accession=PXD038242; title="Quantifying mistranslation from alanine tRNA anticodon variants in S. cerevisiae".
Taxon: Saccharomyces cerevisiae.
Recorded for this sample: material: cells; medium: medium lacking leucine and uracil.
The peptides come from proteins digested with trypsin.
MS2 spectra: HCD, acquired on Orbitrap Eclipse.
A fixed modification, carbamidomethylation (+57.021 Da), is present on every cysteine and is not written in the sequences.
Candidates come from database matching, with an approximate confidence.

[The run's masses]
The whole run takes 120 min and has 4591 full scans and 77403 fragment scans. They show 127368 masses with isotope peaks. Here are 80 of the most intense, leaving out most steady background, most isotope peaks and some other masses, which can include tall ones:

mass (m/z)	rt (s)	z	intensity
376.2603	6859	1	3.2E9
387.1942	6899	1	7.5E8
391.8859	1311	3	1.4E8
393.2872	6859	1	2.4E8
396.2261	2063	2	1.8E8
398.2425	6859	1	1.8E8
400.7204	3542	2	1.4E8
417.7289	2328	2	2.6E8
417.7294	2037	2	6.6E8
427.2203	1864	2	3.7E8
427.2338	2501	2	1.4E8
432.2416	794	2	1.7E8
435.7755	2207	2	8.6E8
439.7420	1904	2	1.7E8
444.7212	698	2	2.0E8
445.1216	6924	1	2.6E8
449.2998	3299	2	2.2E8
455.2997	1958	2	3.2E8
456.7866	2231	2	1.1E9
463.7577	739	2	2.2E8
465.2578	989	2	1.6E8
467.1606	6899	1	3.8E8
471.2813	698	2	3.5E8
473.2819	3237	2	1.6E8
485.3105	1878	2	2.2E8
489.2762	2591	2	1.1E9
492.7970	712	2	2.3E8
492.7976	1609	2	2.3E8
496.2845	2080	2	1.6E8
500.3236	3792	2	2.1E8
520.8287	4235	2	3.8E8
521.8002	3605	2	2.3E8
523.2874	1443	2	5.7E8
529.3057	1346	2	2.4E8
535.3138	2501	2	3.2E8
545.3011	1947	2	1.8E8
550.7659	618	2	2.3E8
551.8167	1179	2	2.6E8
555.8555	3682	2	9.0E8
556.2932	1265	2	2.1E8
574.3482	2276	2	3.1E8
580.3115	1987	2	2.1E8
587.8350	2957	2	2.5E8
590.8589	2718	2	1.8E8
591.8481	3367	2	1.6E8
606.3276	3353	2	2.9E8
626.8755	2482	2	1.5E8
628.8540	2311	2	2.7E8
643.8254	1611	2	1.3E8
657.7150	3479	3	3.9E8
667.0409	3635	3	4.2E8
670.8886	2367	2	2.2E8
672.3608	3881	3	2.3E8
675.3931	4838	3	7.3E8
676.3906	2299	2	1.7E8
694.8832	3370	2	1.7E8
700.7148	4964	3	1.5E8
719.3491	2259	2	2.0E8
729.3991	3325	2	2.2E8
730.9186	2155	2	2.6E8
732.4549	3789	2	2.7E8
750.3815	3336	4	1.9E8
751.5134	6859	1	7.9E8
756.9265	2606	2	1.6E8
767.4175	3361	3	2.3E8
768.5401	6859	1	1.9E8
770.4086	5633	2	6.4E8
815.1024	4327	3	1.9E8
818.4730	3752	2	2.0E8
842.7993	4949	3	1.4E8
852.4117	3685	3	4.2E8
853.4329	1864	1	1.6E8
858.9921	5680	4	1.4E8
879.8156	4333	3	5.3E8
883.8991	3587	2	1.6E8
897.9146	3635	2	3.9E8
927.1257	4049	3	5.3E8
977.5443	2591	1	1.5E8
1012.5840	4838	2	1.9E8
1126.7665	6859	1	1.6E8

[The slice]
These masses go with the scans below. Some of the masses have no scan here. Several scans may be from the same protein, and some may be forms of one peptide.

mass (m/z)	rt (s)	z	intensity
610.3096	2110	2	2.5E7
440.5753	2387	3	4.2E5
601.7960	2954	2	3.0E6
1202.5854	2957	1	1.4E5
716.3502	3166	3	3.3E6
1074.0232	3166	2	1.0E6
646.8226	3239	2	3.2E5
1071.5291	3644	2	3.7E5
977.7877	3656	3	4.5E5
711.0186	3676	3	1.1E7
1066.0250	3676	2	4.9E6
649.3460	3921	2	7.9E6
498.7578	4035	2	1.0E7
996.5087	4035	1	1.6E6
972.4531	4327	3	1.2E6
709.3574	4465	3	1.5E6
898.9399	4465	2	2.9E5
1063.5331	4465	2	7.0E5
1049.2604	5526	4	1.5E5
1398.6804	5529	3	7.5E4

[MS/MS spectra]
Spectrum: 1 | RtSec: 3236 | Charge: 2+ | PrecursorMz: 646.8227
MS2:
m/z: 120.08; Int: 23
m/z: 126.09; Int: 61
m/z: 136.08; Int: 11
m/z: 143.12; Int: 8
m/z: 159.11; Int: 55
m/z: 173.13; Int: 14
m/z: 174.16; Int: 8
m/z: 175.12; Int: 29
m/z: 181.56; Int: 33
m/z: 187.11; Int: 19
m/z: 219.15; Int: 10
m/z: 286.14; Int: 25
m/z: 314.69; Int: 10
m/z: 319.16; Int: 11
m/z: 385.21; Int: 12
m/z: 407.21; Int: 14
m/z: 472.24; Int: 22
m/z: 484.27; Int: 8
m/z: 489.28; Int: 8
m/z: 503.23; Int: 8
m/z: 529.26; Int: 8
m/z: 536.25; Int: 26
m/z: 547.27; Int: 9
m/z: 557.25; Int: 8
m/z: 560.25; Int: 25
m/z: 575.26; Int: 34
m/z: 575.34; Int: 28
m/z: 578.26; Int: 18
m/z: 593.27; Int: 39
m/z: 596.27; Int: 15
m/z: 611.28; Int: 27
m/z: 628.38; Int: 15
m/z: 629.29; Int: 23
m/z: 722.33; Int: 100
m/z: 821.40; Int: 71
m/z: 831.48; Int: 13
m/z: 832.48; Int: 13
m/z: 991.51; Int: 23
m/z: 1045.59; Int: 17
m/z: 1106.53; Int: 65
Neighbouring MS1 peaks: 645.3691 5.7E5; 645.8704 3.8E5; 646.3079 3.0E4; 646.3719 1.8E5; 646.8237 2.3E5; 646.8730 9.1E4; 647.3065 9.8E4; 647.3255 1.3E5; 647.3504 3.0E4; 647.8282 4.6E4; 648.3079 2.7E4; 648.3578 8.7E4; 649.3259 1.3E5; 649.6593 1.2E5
Peptide call: SVDK[Acetyl]VWEMTR
Reliability: 0.99
Peak labels: imm(K(ac)-NH3) = 126.09; imm(K(ac)) = 143.12; a2 = 159.11; y1 = 175.12; b2 = 187.11; internal-DK[Acetyl] = 286.14; internal-VDK[Acetyl] = 385.21; y3 = 407.21; b4 = 472.24; y4 = 536.25; y5 = 722.33; y6 = 821.40; y7 = 991.51; y8 = 1106.53

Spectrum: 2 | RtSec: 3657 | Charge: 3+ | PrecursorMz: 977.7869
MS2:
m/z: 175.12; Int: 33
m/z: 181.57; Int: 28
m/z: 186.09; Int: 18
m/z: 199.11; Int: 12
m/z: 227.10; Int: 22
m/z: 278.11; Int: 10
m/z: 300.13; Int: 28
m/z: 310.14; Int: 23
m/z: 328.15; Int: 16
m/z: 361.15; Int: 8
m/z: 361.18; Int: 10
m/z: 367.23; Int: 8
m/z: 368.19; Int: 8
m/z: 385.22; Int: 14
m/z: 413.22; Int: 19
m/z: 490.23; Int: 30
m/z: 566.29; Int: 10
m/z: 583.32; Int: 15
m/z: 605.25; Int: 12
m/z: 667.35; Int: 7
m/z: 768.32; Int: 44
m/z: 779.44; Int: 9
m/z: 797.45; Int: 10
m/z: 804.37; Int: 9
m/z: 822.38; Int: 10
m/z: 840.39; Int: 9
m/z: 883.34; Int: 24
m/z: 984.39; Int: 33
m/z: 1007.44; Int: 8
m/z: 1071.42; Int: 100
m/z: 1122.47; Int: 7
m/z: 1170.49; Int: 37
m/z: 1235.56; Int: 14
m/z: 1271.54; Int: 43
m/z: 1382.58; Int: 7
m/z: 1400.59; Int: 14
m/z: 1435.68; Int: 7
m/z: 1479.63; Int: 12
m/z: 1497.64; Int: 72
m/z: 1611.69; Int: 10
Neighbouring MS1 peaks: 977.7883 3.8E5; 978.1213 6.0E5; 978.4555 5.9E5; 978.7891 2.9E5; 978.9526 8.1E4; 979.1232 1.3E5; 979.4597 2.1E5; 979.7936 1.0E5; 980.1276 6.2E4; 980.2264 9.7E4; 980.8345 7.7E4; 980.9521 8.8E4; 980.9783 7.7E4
Peptide call: ANNIK[Acetyl]TIM[Oxidation]VNYNPETVSTDYDEADR
Reliability: 0.99
Peak labels: y1 = 175.12; b2 = 186.09; internal-PE-CO = 199.11; internal-PE = 227.10; internal-NY = 278.11; b3 = 300.13; internal-PET-H2O = 310.14; internal-PET = 328.15; internal-M[Oxidation]VN = 361.15; y3 = 361.18; a4 = 385.22; b4 = 413.22; y4 = 490.23; b5-NH3 = 566.29; b5 = 583.32; y5 = 605.25; b6-NH3 = 667.35; y6 = 768.32; b7-H2O = 779.44; b7 = 797.45; y7 = 883.34; y8 = 984.39; y9 = 1071.42; y10 = 1170.49; y11 = 1271.54; y12-H2O = 1382.58; y12 = 1400.59; y13-H2O = 1479.63; y13 = 1497.64; y14 = 1611.69

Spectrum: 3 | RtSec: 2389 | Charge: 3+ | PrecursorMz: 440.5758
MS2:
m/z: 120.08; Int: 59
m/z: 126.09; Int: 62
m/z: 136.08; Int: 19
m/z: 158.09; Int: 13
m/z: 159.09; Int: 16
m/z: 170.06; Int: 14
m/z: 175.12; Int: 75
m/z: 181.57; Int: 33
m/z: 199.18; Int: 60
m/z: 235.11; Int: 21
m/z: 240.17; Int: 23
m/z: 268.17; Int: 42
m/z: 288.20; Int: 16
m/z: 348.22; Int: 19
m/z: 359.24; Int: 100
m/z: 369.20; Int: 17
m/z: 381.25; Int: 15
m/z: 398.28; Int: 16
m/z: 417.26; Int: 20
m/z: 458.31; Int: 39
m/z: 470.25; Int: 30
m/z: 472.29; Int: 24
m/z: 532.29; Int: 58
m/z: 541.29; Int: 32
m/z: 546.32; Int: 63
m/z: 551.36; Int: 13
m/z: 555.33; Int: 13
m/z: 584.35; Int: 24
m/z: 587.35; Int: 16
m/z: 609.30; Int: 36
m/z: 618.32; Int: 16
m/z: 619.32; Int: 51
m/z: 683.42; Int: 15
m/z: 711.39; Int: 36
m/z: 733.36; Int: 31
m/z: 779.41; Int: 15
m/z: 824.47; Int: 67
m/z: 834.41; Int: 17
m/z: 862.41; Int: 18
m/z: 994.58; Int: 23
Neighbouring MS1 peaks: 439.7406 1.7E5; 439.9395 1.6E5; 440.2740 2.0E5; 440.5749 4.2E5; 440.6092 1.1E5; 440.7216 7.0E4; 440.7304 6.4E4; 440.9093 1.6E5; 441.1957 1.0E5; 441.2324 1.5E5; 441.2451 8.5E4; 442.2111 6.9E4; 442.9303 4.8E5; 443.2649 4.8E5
Peptide call: RFLDSNEVAIR
Reliability: 0.99
Peak labels: imm(F) = 120.08; y1-NH3 = 158.09; y1 = 175.12; y2 = 288.20; y3 = 359.24; b3 = 417.26; y4 = 458.31; b4 = 532.29; y5 = 587.35; b5 = 619.32; b6 = 733.36; a7 = 834.41; b7 = 862.41

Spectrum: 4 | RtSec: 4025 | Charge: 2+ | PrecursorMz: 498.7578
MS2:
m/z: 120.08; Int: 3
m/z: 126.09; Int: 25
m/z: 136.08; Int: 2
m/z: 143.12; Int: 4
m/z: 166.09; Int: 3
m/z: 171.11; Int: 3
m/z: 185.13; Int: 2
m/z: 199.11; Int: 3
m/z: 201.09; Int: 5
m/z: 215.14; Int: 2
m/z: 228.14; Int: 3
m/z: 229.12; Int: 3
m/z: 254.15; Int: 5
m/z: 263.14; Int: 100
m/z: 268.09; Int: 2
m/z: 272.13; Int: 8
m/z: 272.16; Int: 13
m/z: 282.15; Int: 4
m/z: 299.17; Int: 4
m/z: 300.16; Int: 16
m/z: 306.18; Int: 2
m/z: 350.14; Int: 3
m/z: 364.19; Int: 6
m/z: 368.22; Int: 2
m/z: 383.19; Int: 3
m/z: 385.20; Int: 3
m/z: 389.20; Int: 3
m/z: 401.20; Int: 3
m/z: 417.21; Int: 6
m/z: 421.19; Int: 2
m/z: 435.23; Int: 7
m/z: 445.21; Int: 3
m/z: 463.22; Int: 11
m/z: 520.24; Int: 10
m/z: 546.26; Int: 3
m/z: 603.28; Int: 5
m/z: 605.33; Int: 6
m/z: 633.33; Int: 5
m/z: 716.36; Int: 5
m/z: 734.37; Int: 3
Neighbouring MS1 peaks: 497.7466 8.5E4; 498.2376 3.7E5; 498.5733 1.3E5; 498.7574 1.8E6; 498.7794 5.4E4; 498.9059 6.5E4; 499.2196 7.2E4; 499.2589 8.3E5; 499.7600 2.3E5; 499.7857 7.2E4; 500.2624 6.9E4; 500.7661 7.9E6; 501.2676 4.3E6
Peptide call: K[Acetyl]EYGITPF
Reliability: 0.98
Peak labels: imm(F) = 120.08; imm(K(ac)-NH3) = 126.09; imm(Y) = 136.08; a1 = 143.12; y1 = 166.09; internal-GI = 171.11; internal-TP = 199.11; internal-IT = 215.14; y2 = 263.14; a2 = 272.16; b2-H2O = 282.15; b2 = 300.16; internal-EYG = 350.14; y3 = 364.19; a3 = 435.23; b3-H2O = 445.21; b3 = 463.22; b4 = 520.24; a5 = 605.33; b5 = 633.33; b6-H2O = 716.36; b6 = 734.37

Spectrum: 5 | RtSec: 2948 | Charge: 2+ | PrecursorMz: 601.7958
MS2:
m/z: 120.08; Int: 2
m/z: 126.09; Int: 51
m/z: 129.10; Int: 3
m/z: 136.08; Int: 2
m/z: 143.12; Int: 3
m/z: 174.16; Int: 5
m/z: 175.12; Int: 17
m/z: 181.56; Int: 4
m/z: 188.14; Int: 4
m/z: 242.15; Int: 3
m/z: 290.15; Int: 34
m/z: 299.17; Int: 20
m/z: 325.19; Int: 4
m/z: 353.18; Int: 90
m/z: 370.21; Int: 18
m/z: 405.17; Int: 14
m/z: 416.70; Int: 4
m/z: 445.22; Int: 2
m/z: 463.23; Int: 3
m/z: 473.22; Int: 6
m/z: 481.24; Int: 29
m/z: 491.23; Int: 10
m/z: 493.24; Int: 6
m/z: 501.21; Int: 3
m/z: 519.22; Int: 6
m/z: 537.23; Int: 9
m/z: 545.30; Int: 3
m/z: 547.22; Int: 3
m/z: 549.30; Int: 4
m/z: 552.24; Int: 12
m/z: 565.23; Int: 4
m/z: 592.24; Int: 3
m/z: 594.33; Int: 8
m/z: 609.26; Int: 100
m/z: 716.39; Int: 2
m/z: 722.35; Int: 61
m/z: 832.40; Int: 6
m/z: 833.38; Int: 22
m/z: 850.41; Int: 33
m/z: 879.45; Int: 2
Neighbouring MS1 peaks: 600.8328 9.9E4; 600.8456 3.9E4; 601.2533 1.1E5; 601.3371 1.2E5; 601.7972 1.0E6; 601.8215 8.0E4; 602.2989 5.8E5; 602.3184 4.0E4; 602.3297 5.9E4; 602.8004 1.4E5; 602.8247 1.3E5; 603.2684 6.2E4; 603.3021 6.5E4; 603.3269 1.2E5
Peptide call: [Gln->pyro-Glu]-QAK[Acetyl]QLGFDDR
Reliability: 0.99
Peak labels: imm(F) = 120.08; imm(K(ac)-NH3) = 126.09; imm(K(ac)) = 143.12; y1 = 175.12; internal-AK[Acetyl] = 242.15; y2 = 290.15; internal-K[Acetyl]Q = 299.17; a3 = 325.19; b3 = 353.18; internal-AK[Acetyl]Q = 370.21; y3 = 405.17; y7-H2O++ = 416.70; b4-H2O = 463.23; b4 = 481.24; y4 = 552.24; y5-NH3 = 592.24; b5 = 594.33; y5 = 609.26; y6 = 722.35; y7-H2O = 832.40; y7-NH3 = 833.38; y7 = 850.41

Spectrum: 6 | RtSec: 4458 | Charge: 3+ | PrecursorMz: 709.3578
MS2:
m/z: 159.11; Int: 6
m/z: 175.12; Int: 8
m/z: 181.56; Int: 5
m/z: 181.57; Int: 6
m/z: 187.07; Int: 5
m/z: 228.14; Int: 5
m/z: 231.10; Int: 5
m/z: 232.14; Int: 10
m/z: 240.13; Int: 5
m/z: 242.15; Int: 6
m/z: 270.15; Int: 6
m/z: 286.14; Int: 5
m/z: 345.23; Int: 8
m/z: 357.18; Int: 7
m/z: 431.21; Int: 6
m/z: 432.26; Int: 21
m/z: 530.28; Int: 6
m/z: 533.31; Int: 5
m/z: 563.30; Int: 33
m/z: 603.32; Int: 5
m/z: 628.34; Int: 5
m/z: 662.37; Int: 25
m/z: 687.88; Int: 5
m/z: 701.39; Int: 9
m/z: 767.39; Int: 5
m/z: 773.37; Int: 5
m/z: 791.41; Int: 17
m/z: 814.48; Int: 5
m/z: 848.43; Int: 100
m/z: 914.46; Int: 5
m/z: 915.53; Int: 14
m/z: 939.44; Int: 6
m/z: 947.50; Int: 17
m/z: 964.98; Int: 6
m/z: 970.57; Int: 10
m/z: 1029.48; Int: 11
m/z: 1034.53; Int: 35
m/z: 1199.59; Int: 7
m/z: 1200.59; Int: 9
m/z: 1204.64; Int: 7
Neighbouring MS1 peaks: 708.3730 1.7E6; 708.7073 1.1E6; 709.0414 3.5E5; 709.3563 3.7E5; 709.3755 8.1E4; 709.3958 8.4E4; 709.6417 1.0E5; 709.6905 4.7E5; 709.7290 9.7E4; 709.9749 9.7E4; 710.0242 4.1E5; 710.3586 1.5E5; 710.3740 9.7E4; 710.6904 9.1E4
Peptide call: VSTELSSSMK[Acetyl]SVGEVMSIGR
Reliability: 0.99
Peak labels: a2 = 159.11; y1 = 175.12; internal-GE = 187.07; internal-TE = 231.10; y2 = 232.14; b3-H2O = 270.15; internal-VGE = 286.14; y3 = 345.23; internal-STEL = 431.21; y4 = 432.26; b5 = 530.28; y5 = 563.30; y6 = 662.37; b8-H2O = 773.37; y7 = 791.41; y8 = 848.43; b18-NH3++ = 939.44; y9 = 947.50; y10 = 1034.53; y11 = 1204.64

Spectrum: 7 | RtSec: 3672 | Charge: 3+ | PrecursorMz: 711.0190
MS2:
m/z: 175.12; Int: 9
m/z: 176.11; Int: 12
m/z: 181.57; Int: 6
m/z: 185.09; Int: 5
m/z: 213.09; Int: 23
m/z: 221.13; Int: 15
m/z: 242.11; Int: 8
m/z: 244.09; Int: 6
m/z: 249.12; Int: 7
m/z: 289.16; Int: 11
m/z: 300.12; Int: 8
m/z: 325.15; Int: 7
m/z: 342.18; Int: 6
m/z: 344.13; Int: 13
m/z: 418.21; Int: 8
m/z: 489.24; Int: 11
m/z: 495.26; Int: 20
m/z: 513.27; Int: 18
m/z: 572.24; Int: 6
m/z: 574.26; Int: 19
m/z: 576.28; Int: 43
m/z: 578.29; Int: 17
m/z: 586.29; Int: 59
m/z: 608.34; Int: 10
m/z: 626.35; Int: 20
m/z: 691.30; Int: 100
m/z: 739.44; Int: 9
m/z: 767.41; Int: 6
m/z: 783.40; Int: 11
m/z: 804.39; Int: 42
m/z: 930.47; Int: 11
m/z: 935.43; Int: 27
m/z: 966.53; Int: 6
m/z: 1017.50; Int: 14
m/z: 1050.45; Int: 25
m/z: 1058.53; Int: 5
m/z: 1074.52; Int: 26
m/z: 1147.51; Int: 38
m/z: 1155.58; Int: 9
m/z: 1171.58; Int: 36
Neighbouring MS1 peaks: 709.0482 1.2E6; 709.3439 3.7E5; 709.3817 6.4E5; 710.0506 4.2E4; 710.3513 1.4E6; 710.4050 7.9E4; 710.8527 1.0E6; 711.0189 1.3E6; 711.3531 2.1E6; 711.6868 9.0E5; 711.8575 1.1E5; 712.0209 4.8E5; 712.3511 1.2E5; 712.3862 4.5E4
Peptide call: ENVK[Acetyl]ILGTSPDMIDSAENR
Reliability: 0.99
Peak labels: y1 = 175.12; internal-SP = 185.09; internal-PD = 213.09; b2 = 244.09; y2 = 289.16; internal-SPD = 300.12; b3-H2O = 325.15; internal-PDM = 344.13; y3 = 418.21; y4 = 489.24; b4-H2O = 495.26; b4 = 513.27; internal-PDMID = 572.24; y10++ = 574.26; y5 = 576.28; b5-H2O = 608.34; b5 = 626.35; y6 = 691.30; b6 = 739.44; y7 = 804.39; y8 = 935.43; b9-H2O = 966.53; y9 = 1050.45; y10 = 1147.51

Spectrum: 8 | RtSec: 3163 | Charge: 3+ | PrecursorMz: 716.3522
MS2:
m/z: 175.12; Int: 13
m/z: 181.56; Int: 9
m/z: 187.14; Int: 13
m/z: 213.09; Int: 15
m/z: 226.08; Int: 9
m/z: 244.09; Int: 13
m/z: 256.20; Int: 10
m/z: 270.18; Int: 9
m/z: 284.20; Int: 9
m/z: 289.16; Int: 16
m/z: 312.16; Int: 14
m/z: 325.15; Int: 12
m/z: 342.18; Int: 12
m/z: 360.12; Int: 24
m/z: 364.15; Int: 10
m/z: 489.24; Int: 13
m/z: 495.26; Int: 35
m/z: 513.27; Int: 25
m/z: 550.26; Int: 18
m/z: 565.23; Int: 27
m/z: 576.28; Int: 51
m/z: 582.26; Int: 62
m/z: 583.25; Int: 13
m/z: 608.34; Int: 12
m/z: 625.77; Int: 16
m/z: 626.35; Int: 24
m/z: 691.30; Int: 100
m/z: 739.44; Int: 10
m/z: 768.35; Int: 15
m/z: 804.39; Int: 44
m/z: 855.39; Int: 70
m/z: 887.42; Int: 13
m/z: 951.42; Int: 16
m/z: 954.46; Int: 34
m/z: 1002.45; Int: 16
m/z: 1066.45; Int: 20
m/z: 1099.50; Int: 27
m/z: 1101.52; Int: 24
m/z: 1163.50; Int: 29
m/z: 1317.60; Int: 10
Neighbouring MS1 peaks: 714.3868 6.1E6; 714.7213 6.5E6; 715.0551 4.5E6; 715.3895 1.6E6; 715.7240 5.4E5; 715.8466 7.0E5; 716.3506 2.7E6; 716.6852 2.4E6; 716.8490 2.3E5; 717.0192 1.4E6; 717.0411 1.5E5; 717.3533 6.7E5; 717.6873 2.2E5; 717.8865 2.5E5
Against scan 7, this peptide measures about 16.00 Da heavier. Shared peaks include that scan's b5, b6, y1, y2, y4, y5, y6 and y7. Moved by the same mass, divided by the ion's charge: that scan's y8 to 951.42, y9 to 1066.45, y10 to 1163.50, y10++ to 582.26.
Peptide call: ENVK[Acetyl]ILGTSPDM[Oxidation]IDSAENR
Reliability: 0.99
Peak labels: y1 = 175.12; internal-PD = 213.09; b2-H2O = 226.08; b2 = 244.09; internal-K[Acetyl]I-CO = 256.20; internal-VK[Acetyl] = 270.18; internal-K[Acetyl]I = 284.20; y2 = 289.16; b3-H2O = 325.15; internal-PDM[Oxidation] = 360.12; y4 = 489.24; b4-H2O = 495.26; b4 = 513.27; y10-CH4SO++ = 550.26; y5 = 576.28; y10++ = 582.26; b5-H2O = 608.34; y11++ = 625.77; b5 = 626.35; y6 = 691.30; b6 = 739.44; y7 = 804.39; y8-CH4SO = 887.42; y8 = 951.42; y9-CH4SO = 1002.45; y9 = 1066.45; y10-CH4SO = 1099.50; y10 = 1163.50
Likely also present: LSEFVSSYDLDR, 2+, precursor 715.85. Ions: y6 = 768.35; y7 = 855.39; y8 = 954.46; y9 = 1101.52; y11 = 1317.60

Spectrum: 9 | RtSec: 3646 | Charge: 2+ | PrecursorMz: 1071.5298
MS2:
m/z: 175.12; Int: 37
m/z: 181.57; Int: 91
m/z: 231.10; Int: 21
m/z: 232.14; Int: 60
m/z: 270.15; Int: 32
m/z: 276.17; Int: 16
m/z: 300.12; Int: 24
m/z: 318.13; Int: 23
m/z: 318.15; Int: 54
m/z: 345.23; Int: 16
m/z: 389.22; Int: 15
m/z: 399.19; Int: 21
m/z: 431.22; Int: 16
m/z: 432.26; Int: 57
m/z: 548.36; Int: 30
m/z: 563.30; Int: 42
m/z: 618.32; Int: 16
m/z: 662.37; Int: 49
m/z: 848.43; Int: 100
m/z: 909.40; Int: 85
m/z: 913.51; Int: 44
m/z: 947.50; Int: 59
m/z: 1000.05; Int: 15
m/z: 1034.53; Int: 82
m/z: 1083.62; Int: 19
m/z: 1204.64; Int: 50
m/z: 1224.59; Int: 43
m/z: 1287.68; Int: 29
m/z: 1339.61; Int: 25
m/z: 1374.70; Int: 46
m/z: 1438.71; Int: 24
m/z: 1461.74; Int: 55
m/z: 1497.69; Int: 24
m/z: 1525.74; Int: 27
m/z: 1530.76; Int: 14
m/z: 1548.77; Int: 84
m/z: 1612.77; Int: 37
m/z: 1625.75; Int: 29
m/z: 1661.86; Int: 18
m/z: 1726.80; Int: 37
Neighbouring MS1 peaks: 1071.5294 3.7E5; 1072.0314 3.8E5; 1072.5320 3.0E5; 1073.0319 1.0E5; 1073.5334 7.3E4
Against scan 6, the neutral mass is about 15.99 Da heavier. The peaks in common include that scan's y3, y4, y5, y6, y8, y9, y10 and y11.
Peptide call: VSTELSSSM[Oxidation]K[Acetyl]SVGEVMSIGR
Reliability: 0.99
Peak labels: y1 = 175.12; internal-TE = 231.10; y2 = 232.14; b3-H2O = 270.15; internal-STE-H2O = 300.12; internal-STE = 318.13; internal-M[Oxidation]K[Acetyl] = 318.15; y3 = 345.23; b4-H2O = 399.19; internal-STEL = 431.22; y4 = 432.26; y5 = 563.30; y6 = 662.37; y8 = 848.43; y9 = 947.50; y10 = 1034.53; y11 = 1204.64; y12-CH4SO = 1287.68; y13-CH4SO = 1374.70; y13 = 1438.71; y14-CH4SO = 1461.74; y14 = 1525.74; y15-CH4SO = 1548.77; y15 = 1612.77; y16-CH4SO = 1661.86

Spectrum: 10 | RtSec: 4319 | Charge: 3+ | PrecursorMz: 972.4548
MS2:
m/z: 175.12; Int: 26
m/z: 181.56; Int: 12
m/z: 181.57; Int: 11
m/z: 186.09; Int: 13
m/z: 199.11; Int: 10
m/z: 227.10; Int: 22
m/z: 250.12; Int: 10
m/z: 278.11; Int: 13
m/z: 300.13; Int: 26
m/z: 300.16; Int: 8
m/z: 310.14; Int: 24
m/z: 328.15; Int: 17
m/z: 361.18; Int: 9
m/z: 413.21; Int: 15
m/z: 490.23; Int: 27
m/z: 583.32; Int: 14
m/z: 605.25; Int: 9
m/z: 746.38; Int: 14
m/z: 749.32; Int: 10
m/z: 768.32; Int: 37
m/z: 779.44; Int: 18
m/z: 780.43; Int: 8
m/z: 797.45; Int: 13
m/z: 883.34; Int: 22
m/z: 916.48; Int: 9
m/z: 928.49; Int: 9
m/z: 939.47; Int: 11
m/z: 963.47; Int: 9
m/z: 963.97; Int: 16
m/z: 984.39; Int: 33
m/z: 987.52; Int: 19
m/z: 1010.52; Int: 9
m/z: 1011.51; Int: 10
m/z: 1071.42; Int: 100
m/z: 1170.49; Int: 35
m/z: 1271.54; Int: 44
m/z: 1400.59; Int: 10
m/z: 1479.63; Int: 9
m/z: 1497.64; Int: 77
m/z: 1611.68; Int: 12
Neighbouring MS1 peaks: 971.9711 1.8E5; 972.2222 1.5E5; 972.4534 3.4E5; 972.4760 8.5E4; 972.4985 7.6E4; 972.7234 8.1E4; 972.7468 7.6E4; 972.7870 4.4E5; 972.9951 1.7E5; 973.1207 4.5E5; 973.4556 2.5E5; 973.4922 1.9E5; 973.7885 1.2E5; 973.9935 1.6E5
Compared with scan 2, the neutral mass is about 16.00 Da lighter. Recurring here: scan 2's y7, y8, y9, y10, y11, y12, y13 and y14.
Peptide call: ANNIK[Acetyl]TIMVNYNPETVSTDYDEADR
Reliability: 0.99
Peak labels: y1 = 175.12; b2 = 186.09; internal-PE-CO = 199.11; internal-PE = 227.10; internal-NY-CO = 250.12; internal-NY = 278.11; b3 = 300.13; internal-PET-H2O = 310.14; internal-PET = 328.15; y3 = 361.18; b4 = 413.21; y4 = 490.23; b5 = 583.32; y5 = 605.25; y13++ = 749.32; y6 = 768.32; b7-H2O = 779.44; b7 = 797.45; y7 = 883.34; b8 = 928.49; y8 = 984.39; y9 = 1071.42; y10 = 1170.49; y11 = 1271.54; y12 = 1400.59; y13-H2O = 1479.63; y13 = 1497.64; y14 = 1611.68

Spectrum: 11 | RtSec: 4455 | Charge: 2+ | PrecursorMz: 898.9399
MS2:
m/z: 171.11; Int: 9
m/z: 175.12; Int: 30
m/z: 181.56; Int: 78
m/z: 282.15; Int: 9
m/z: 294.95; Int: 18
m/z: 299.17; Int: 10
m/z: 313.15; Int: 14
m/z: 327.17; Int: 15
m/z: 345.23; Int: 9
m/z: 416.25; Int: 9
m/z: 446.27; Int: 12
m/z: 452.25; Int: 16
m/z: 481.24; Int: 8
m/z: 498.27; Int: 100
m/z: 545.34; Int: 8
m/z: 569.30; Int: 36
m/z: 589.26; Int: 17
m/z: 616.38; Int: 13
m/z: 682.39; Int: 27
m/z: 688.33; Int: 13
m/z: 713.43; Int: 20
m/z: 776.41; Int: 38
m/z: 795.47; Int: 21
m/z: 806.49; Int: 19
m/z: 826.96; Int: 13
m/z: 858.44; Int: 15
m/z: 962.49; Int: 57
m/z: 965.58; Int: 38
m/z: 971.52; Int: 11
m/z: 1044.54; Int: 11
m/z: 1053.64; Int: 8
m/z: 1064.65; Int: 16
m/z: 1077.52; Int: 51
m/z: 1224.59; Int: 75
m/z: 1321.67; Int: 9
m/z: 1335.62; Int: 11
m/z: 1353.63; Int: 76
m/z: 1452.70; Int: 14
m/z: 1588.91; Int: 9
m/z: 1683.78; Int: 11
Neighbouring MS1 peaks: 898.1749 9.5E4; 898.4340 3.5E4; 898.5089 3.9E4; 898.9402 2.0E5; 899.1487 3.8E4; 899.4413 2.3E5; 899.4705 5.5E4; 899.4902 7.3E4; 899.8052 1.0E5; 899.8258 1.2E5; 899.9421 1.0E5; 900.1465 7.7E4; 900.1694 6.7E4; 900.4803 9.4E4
Peptide call: IGSSVEFDWCAVTAVR
Reliability: 0.99
Peak labels: b2 = 171.11; y1 = 175.12; b4-H2O = 327.17; y3 = 345.23; y4 = 446.27; y5 = 545.34; y6 = 616.38; y7 = 776.41; y8 = 962.49; y9 = 1077.52; y10 = 1224.59; y11-H2O = 1335.62; y11 = 1353.63; y12 = 1452.70; y15 = 1683.78

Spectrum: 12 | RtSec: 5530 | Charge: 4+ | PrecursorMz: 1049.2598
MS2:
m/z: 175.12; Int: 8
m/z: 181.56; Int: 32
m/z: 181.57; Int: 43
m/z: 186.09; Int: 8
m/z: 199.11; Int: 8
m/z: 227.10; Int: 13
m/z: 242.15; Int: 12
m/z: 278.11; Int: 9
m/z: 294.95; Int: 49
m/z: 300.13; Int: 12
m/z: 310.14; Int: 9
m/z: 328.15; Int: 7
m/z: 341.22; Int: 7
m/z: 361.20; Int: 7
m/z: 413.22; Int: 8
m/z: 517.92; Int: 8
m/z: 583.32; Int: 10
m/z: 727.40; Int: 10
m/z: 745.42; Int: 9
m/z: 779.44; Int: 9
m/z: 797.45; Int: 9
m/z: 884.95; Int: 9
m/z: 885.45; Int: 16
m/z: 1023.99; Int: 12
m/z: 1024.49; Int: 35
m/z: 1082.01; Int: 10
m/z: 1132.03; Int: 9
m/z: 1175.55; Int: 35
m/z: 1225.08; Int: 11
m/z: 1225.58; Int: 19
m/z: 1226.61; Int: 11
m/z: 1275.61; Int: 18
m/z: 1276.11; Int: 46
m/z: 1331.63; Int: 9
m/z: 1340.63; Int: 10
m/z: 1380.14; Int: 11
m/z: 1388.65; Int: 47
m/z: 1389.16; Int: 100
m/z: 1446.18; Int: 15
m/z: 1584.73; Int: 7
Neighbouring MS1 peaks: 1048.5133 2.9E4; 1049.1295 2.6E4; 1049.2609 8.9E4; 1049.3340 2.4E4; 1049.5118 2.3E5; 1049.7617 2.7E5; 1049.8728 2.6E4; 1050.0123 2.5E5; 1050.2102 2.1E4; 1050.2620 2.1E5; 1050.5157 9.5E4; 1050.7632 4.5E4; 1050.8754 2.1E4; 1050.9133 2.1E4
Against scan 10, the neutral mass is about 1278.67 Da heavier. Shared peaks include that scan's b2, b3, b4, b5, b7 and y1. Moved by the same mass, divided by the ion's charge: scan 10's y13++ to 1388.65 (y23++ here).
Peptide call: ANNIK[Acetyl]TIMVNYNPETVSTDYDEADRLYFETINLER
Reliability: 0.90
Peak labels: y1 = 175.12; b2 = 186.09; b3 = 300.13; internal-PET-H2O = 310.14; internal-PET = 328.15; internal-INL = 341.22; b4 = 413.22; b5 = 583.32; y11++ = 727.40; y6 = 745.42; b7-H2O = 779.44; b7 = 797.45; y14++ = 884.95; y14++ 13C = 885.45; y16++ = 1023.99; y18++ = 1132.03; y19++ = 1175.55; y20++ = 1225.08; y20++ 13C = 1225.58; y21++ = 1275.61; y21++ 13C = 1276.11; y22-NH3++ = 1331.63; b34+++ = 1340.63; y23-NH3++ = 1380.14; y23++ = 1388.65; y23++ 13C = 1389.16

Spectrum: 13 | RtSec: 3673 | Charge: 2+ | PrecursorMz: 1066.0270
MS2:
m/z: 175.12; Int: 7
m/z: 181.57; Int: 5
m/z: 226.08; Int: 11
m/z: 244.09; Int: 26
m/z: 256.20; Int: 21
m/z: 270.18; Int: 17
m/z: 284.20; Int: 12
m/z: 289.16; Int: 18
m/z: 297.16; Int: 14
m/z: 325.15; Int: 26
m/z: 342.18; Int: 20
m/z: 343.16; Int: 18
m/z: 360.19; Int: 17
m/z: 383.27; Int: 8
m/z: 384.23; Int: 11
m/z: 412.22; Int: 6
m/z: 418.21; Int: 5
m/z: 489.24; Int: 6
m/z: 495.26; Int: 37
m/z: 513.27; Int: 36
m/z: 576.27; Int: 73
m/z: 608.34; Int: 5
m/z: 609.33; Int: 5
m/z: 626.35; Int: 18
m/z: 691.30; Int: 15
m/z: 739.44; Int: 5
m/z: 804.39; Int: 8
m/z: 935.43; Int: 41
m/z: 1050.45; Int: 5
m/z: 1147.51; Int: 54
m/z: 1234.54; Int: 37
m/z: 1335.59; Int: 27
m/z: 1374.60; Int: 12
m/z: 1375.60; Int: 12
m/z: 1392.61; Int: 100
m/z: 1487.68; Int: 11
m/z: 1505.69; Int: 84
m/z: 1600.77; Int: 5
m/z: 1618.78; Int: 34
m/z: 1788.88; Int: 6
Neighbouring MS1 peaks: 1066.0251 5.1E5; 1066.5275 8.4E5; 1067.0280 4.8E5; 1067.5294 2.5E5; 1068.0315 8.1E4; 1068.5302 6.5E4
Same neutral mass as scan 7, at another charge and at about the same time. The peaks in common include that scan's y3, y4, y5, y6, y7, y8, y9 and y10.
Peptide call: ENVK[Acetyl]ILGTSPDMIDSAENR
Reliability: 0.99
Peak labels: y1 = 175.12; b2-H2O = 226.08; b2 = 244.09; internal-K[Acetyl]I-CO = 256.20; internal-VK[Acetyl] = 270.18; internal-K[Acetyl]I = 284.20; y2 = 289.16; b3-H2O = 325.15; b3 = 343.16; internal-VK[Acetyl]I = 383.27; internal-NVK[Acetyl] = 384.23; y3 = 418.21; y4 = 489.24; b4-H2O = 495.26; b4 = 513.27; y5 = 576.27; b5-H2O = 608.34; b5-NH3 = 609.33; b5 = 626.35; y6 = 691.30; b6 = 739.44; y7 = 804.39; y8 = 935.43; y9 = 1050.45; y10 = 1147.51; y11 = 1234.54; y12 = 1335.59; y13-H2O = 1374.60; y13-H2O 13C = 1375.60; y13 = 1392.61; y14-H2O = 1487.68; y14 = 1505.69; y15-H2O = 1600.77; y15 = 1618.78; y16 = 1788.88

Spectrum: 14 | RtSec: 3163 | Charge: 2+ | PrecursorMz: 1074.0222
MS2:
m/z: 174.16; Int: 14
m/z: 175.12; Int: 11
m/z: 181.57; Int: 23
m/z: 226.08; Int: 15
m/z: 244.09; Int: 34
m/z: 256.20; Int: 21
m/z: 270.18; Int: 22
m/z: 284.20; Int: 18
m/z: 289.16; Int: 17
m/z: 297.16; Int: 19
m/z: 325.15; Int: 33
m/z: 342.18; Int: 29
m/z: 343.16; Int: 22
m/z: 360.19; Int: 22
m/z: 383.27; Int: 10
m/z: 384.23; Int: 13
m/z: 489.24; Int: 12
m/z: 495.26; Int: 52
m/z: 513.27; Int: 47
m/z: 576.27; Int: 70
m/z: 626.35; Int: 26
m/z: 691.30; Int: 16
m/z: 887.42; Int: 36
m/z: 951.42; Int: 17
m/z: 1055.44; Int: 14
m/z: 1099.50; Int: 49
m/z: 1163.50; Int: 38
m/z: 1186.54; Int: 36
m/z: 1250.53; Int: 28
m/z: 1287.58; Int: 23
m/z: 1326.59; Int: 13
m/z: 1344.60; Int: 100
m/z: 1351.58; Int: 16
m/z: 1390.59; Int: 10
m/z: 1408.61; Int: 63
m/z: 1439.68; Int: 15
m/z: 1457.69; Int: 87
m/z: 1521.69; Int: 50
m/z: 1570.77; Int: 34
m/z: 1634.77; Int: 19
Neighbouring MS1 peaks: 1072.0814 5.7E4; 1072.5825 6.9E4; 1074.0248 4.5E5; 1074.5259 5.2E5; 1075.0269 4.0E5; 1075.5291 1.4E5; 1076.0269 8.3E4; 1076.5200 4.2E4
Same neutral mass as scan 8, at another charge and at about the same time. The peaks in common include that scan's b5, y1, y2, y4, y5, y6, y8 and y10.
Peptide call: ENVK[Acetyl]ILGTSPDM[Oxidation]IDSAENR
Reliability: 0.99
Peak labels: y1 = 175.12; b2-H2O = 226.08; b2 = 244.09; internal-K[Acetyl]I-CO = 256.20; internal-VK[Acetyl] = 270.18; internal-K[Acetyl]I = 284.20; y2 = 289.16; b3-H2O = 325.15; b3 = 343.16; internal-VK[Acetyl]I = 383.27; internal-NVK[Acetyl] = 384.23; y4 = 489.24; b4-H2O = 495.26; b4 = 513.27; y5 = 576.27; b5 = 626.35; y6 = 691.30; y8-CH4SO = 887.42; y8 = 951.42; y10-CH4SO = 1099.50; y10 = 1163.50; y11-CH4SO = 1186.54; y11 = 1250.53; y12-CH4SO = 1287.58; y13-CH4SO = 1344.60; y12 = 1351.58; y13-H2O = 1390.59; y13 = 1408.61; y14-CH4SO = 1457.69; y14 = 1521.69; y15-CH4SO = 1570.77; y15 = 1634.77

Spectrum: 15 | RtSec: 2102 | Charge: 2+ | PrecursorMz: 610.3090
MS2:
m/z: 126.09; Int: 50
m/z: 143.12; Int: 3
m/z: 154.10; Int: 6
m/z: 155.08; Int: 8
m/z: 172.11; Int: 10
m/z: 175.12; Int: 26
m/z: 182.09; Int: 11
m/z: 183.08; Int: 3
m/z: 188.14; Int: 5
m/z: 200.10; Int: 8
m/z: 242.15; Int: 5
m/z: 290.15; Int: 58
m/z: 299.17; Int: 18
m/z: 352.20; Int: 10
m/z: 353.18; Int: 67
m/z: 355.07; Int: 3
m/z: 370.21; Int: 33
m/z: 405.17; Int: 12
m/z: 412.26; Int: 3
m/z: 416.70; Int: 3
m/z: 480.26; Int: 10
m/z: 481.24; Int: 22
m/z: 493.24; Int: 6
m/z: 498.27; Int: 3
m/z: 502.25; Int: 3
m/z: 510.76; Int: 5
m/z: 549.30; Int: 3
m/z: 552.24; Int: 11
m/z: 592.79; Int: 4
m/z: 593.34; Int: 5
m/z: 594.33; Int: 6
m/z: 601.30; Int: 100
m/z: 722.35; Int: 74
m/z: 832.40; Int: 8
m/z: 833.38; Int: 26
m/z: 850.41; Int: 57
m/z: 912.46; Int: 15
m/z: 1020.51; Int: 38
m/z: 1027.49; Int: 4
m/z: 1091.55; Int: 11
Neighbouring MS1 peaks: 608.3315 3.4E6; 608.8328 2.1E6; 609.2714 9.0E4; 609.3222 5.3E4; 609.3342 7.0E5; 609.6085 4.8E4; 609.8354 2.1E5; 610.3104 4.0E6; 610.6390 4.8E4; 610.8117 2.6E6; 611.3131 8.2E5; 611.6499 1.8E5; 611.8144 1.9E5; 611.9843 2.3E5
Against scan 5, this peptide measures about 17.03 Da heavier. Shared peaks include scan 5's y1, y2, y3, y4, y6 and y7. Moved by the same mass: that scan's b3 to 370.21, b4 to 498.27.
Peptide call: QAK[Acetyl]QLGFDDR
Reliability: 0.99
Peak labels: imm(K(ac)-NH3) = 126.09; imm(K(ac)) = 143.12; a2 = 172.11; y1 = 175.12; b2-H2O = 182.09; b2-NH3 = 183.08; b2 = 200.10; internal-AK[Acetyl] = 242.15; y2 = 290.15; internal-K[Acetyl]Q = 299.17; b3-H2O = 352.20; b3-NH3 = 353.18; b3 = 370.21; y3 = 405.17; internal-K[Acetyl]QL = 412.26; y7-H2O++ = 416.70; b4-H2O = 480.26; b4-NH3 = 481.24; b4 = 498.27; y8-NH3++ = 502.25; y8++ = 510.76; y4 = 552.24; b5-H2O = 593.34; b5-NH3 = 594.33; parent-H2O++ = 601.30; y6 = 722.35; y7-H2O = 832.40; y7-NH3 = 833.38; y7 = 850.41; b8-H2O = 912.46; y8 = 1020.51; b9-H2O = 1027.49; y9 = 1091.55

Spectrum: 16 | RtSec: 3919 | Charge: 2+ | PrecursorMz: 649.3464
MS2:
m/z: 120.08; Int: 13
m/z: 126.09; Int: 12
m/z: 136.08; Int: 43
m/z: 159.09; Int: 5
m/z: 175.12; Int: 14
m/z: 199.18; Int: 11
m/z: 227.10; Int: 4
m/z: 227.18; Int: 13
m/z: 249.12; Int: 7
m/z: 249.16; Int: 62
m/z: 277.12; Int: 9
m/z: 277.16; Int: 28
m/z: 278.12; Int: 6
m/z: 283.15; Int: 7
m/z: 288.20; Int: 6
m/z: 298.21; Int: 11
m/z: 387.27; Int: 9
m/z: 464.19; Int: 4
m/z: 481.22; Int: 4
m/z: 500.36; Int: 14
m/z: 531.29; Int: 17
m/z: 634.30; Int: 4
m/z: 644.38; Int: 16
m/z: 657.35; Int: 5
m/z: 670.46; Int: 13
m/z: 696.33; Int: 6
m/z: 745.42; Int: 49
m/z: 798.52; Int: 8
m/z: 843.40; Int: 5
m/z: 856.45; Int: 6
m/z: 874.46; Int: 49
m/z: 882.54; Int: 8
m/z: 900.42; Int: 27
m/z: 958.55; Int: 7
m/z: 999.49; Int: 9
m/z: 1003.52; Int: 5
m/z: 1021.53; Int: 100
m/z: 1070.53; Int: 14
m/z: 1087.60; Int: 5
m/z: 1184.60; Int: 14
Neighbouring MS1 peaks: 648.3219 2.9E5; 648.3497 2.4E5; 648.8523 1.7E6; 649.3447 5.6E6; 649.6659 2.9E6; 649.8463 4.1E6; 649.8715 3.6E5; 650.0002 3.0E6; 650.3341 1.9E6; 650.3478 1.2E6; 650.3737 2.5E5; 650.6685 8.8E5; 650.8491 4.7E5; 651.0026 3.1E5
Peptide call: LYFETINLER
Reliability: 0.99
Peak labels: imm(F) = 120.08; imm(Y) = 136.08; y1 = 175.12; internal-FE-CO = 249.12; a2 = 249.16; internal-FE = 277.12; b2 = 277.16; y4 = 531.29; y5 = 644.38; y6 = 745.42; y7-H2O = 856.45; y7 = 874.46; y8-H2O = 1003.52; y8 = 1021.53; y9 = 1184.60
Likely also present: LLAVGFTSGEFR, 2+, precursor 648.85. Ions: b2 = 227.18; b3 = 298.21; y6 = 696.33; y7 = 843.40; y8 = 900.42; y9 = 999.49; y10 = 1070.53

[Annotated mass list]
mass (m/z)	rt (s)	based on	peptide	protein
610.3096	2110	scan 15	QAK[Acetyl]QLGFDDR	URA2
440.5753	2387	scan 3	RFLDSNEVAIR	URA2
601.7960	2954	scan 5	[Gln->pyro-Glu]-QAK[Acetyl]QLGFDDR	URA2
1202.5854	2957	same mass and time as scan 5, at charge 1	[Gln->pyro-Glu]-QAK[Acetyl]QLGFDDR	URA2
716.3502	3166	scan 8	ENVK[Acetyl]ILGTSPDM[Oxidation]IDSAENR	URA2
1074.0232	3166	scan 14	ENVK[Acetyl]ILGTSPDM[Oxidation]IDSAENR	URA2
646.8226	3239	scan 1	SVDK[Acetyl]VWEMTR	URA2
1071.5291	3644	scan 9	VSTELSSSM[Oxidation]K[Acetyl]SVGEVMSIGR	URA2
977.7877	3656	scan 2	ANNIK[Acetyl]TIM[Oxidation]VNYNPETVSTDYDEADR	URA2
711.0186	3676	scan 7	ENVK[Acetyl]ILGTSPDMIDSAENR	URA2
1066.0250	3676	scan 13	ENVK[Acetyl]ILGTSPDMIDSAENR	URA2
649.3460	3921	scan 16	LYFETINLER	URA2
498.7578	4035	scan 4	K[Acetyl]EYGITPF	URA2
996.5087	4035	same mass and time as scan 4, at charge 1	K[Acetyl]EYGITPF	URA2
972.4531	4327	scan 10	ANNIK[Acetyl]TIMVNYNPETVSTDYDEADR	URA2
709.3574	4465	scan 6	VSTELSSSMK[Acetyl]SVGEVMSIGR	URA2
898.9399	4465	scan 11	IGSSVEFDWCAVTAVR	URA2
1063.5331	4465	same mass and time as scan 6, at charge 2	VSTELSSSMK[Acetyl]SVGEVMSIGR	URA2
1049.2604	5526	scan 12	ANNIK[Acetyl]TIMVNYNPETVSTDYDEADRLYFETINLER	URA2
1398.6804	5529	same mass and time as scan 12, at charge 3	ANNIK[Acetyl]TIMVNYNPETVSTDYDEADRLYFETINLER	URA2

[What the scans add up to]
- Scans 1, 2, 3, 4, 5, 6, 7, 8, 9, 10, 11, 12, 13, 14, 15 and 16: 10 peptides of Multifunctional protein URA2 (URA2, P07259). These scans cover residues 795-814, 868-877, 912-921, 925-935, 939-946, 992-1007, 1011-1045 and 1077-1095 of its 2214 residues.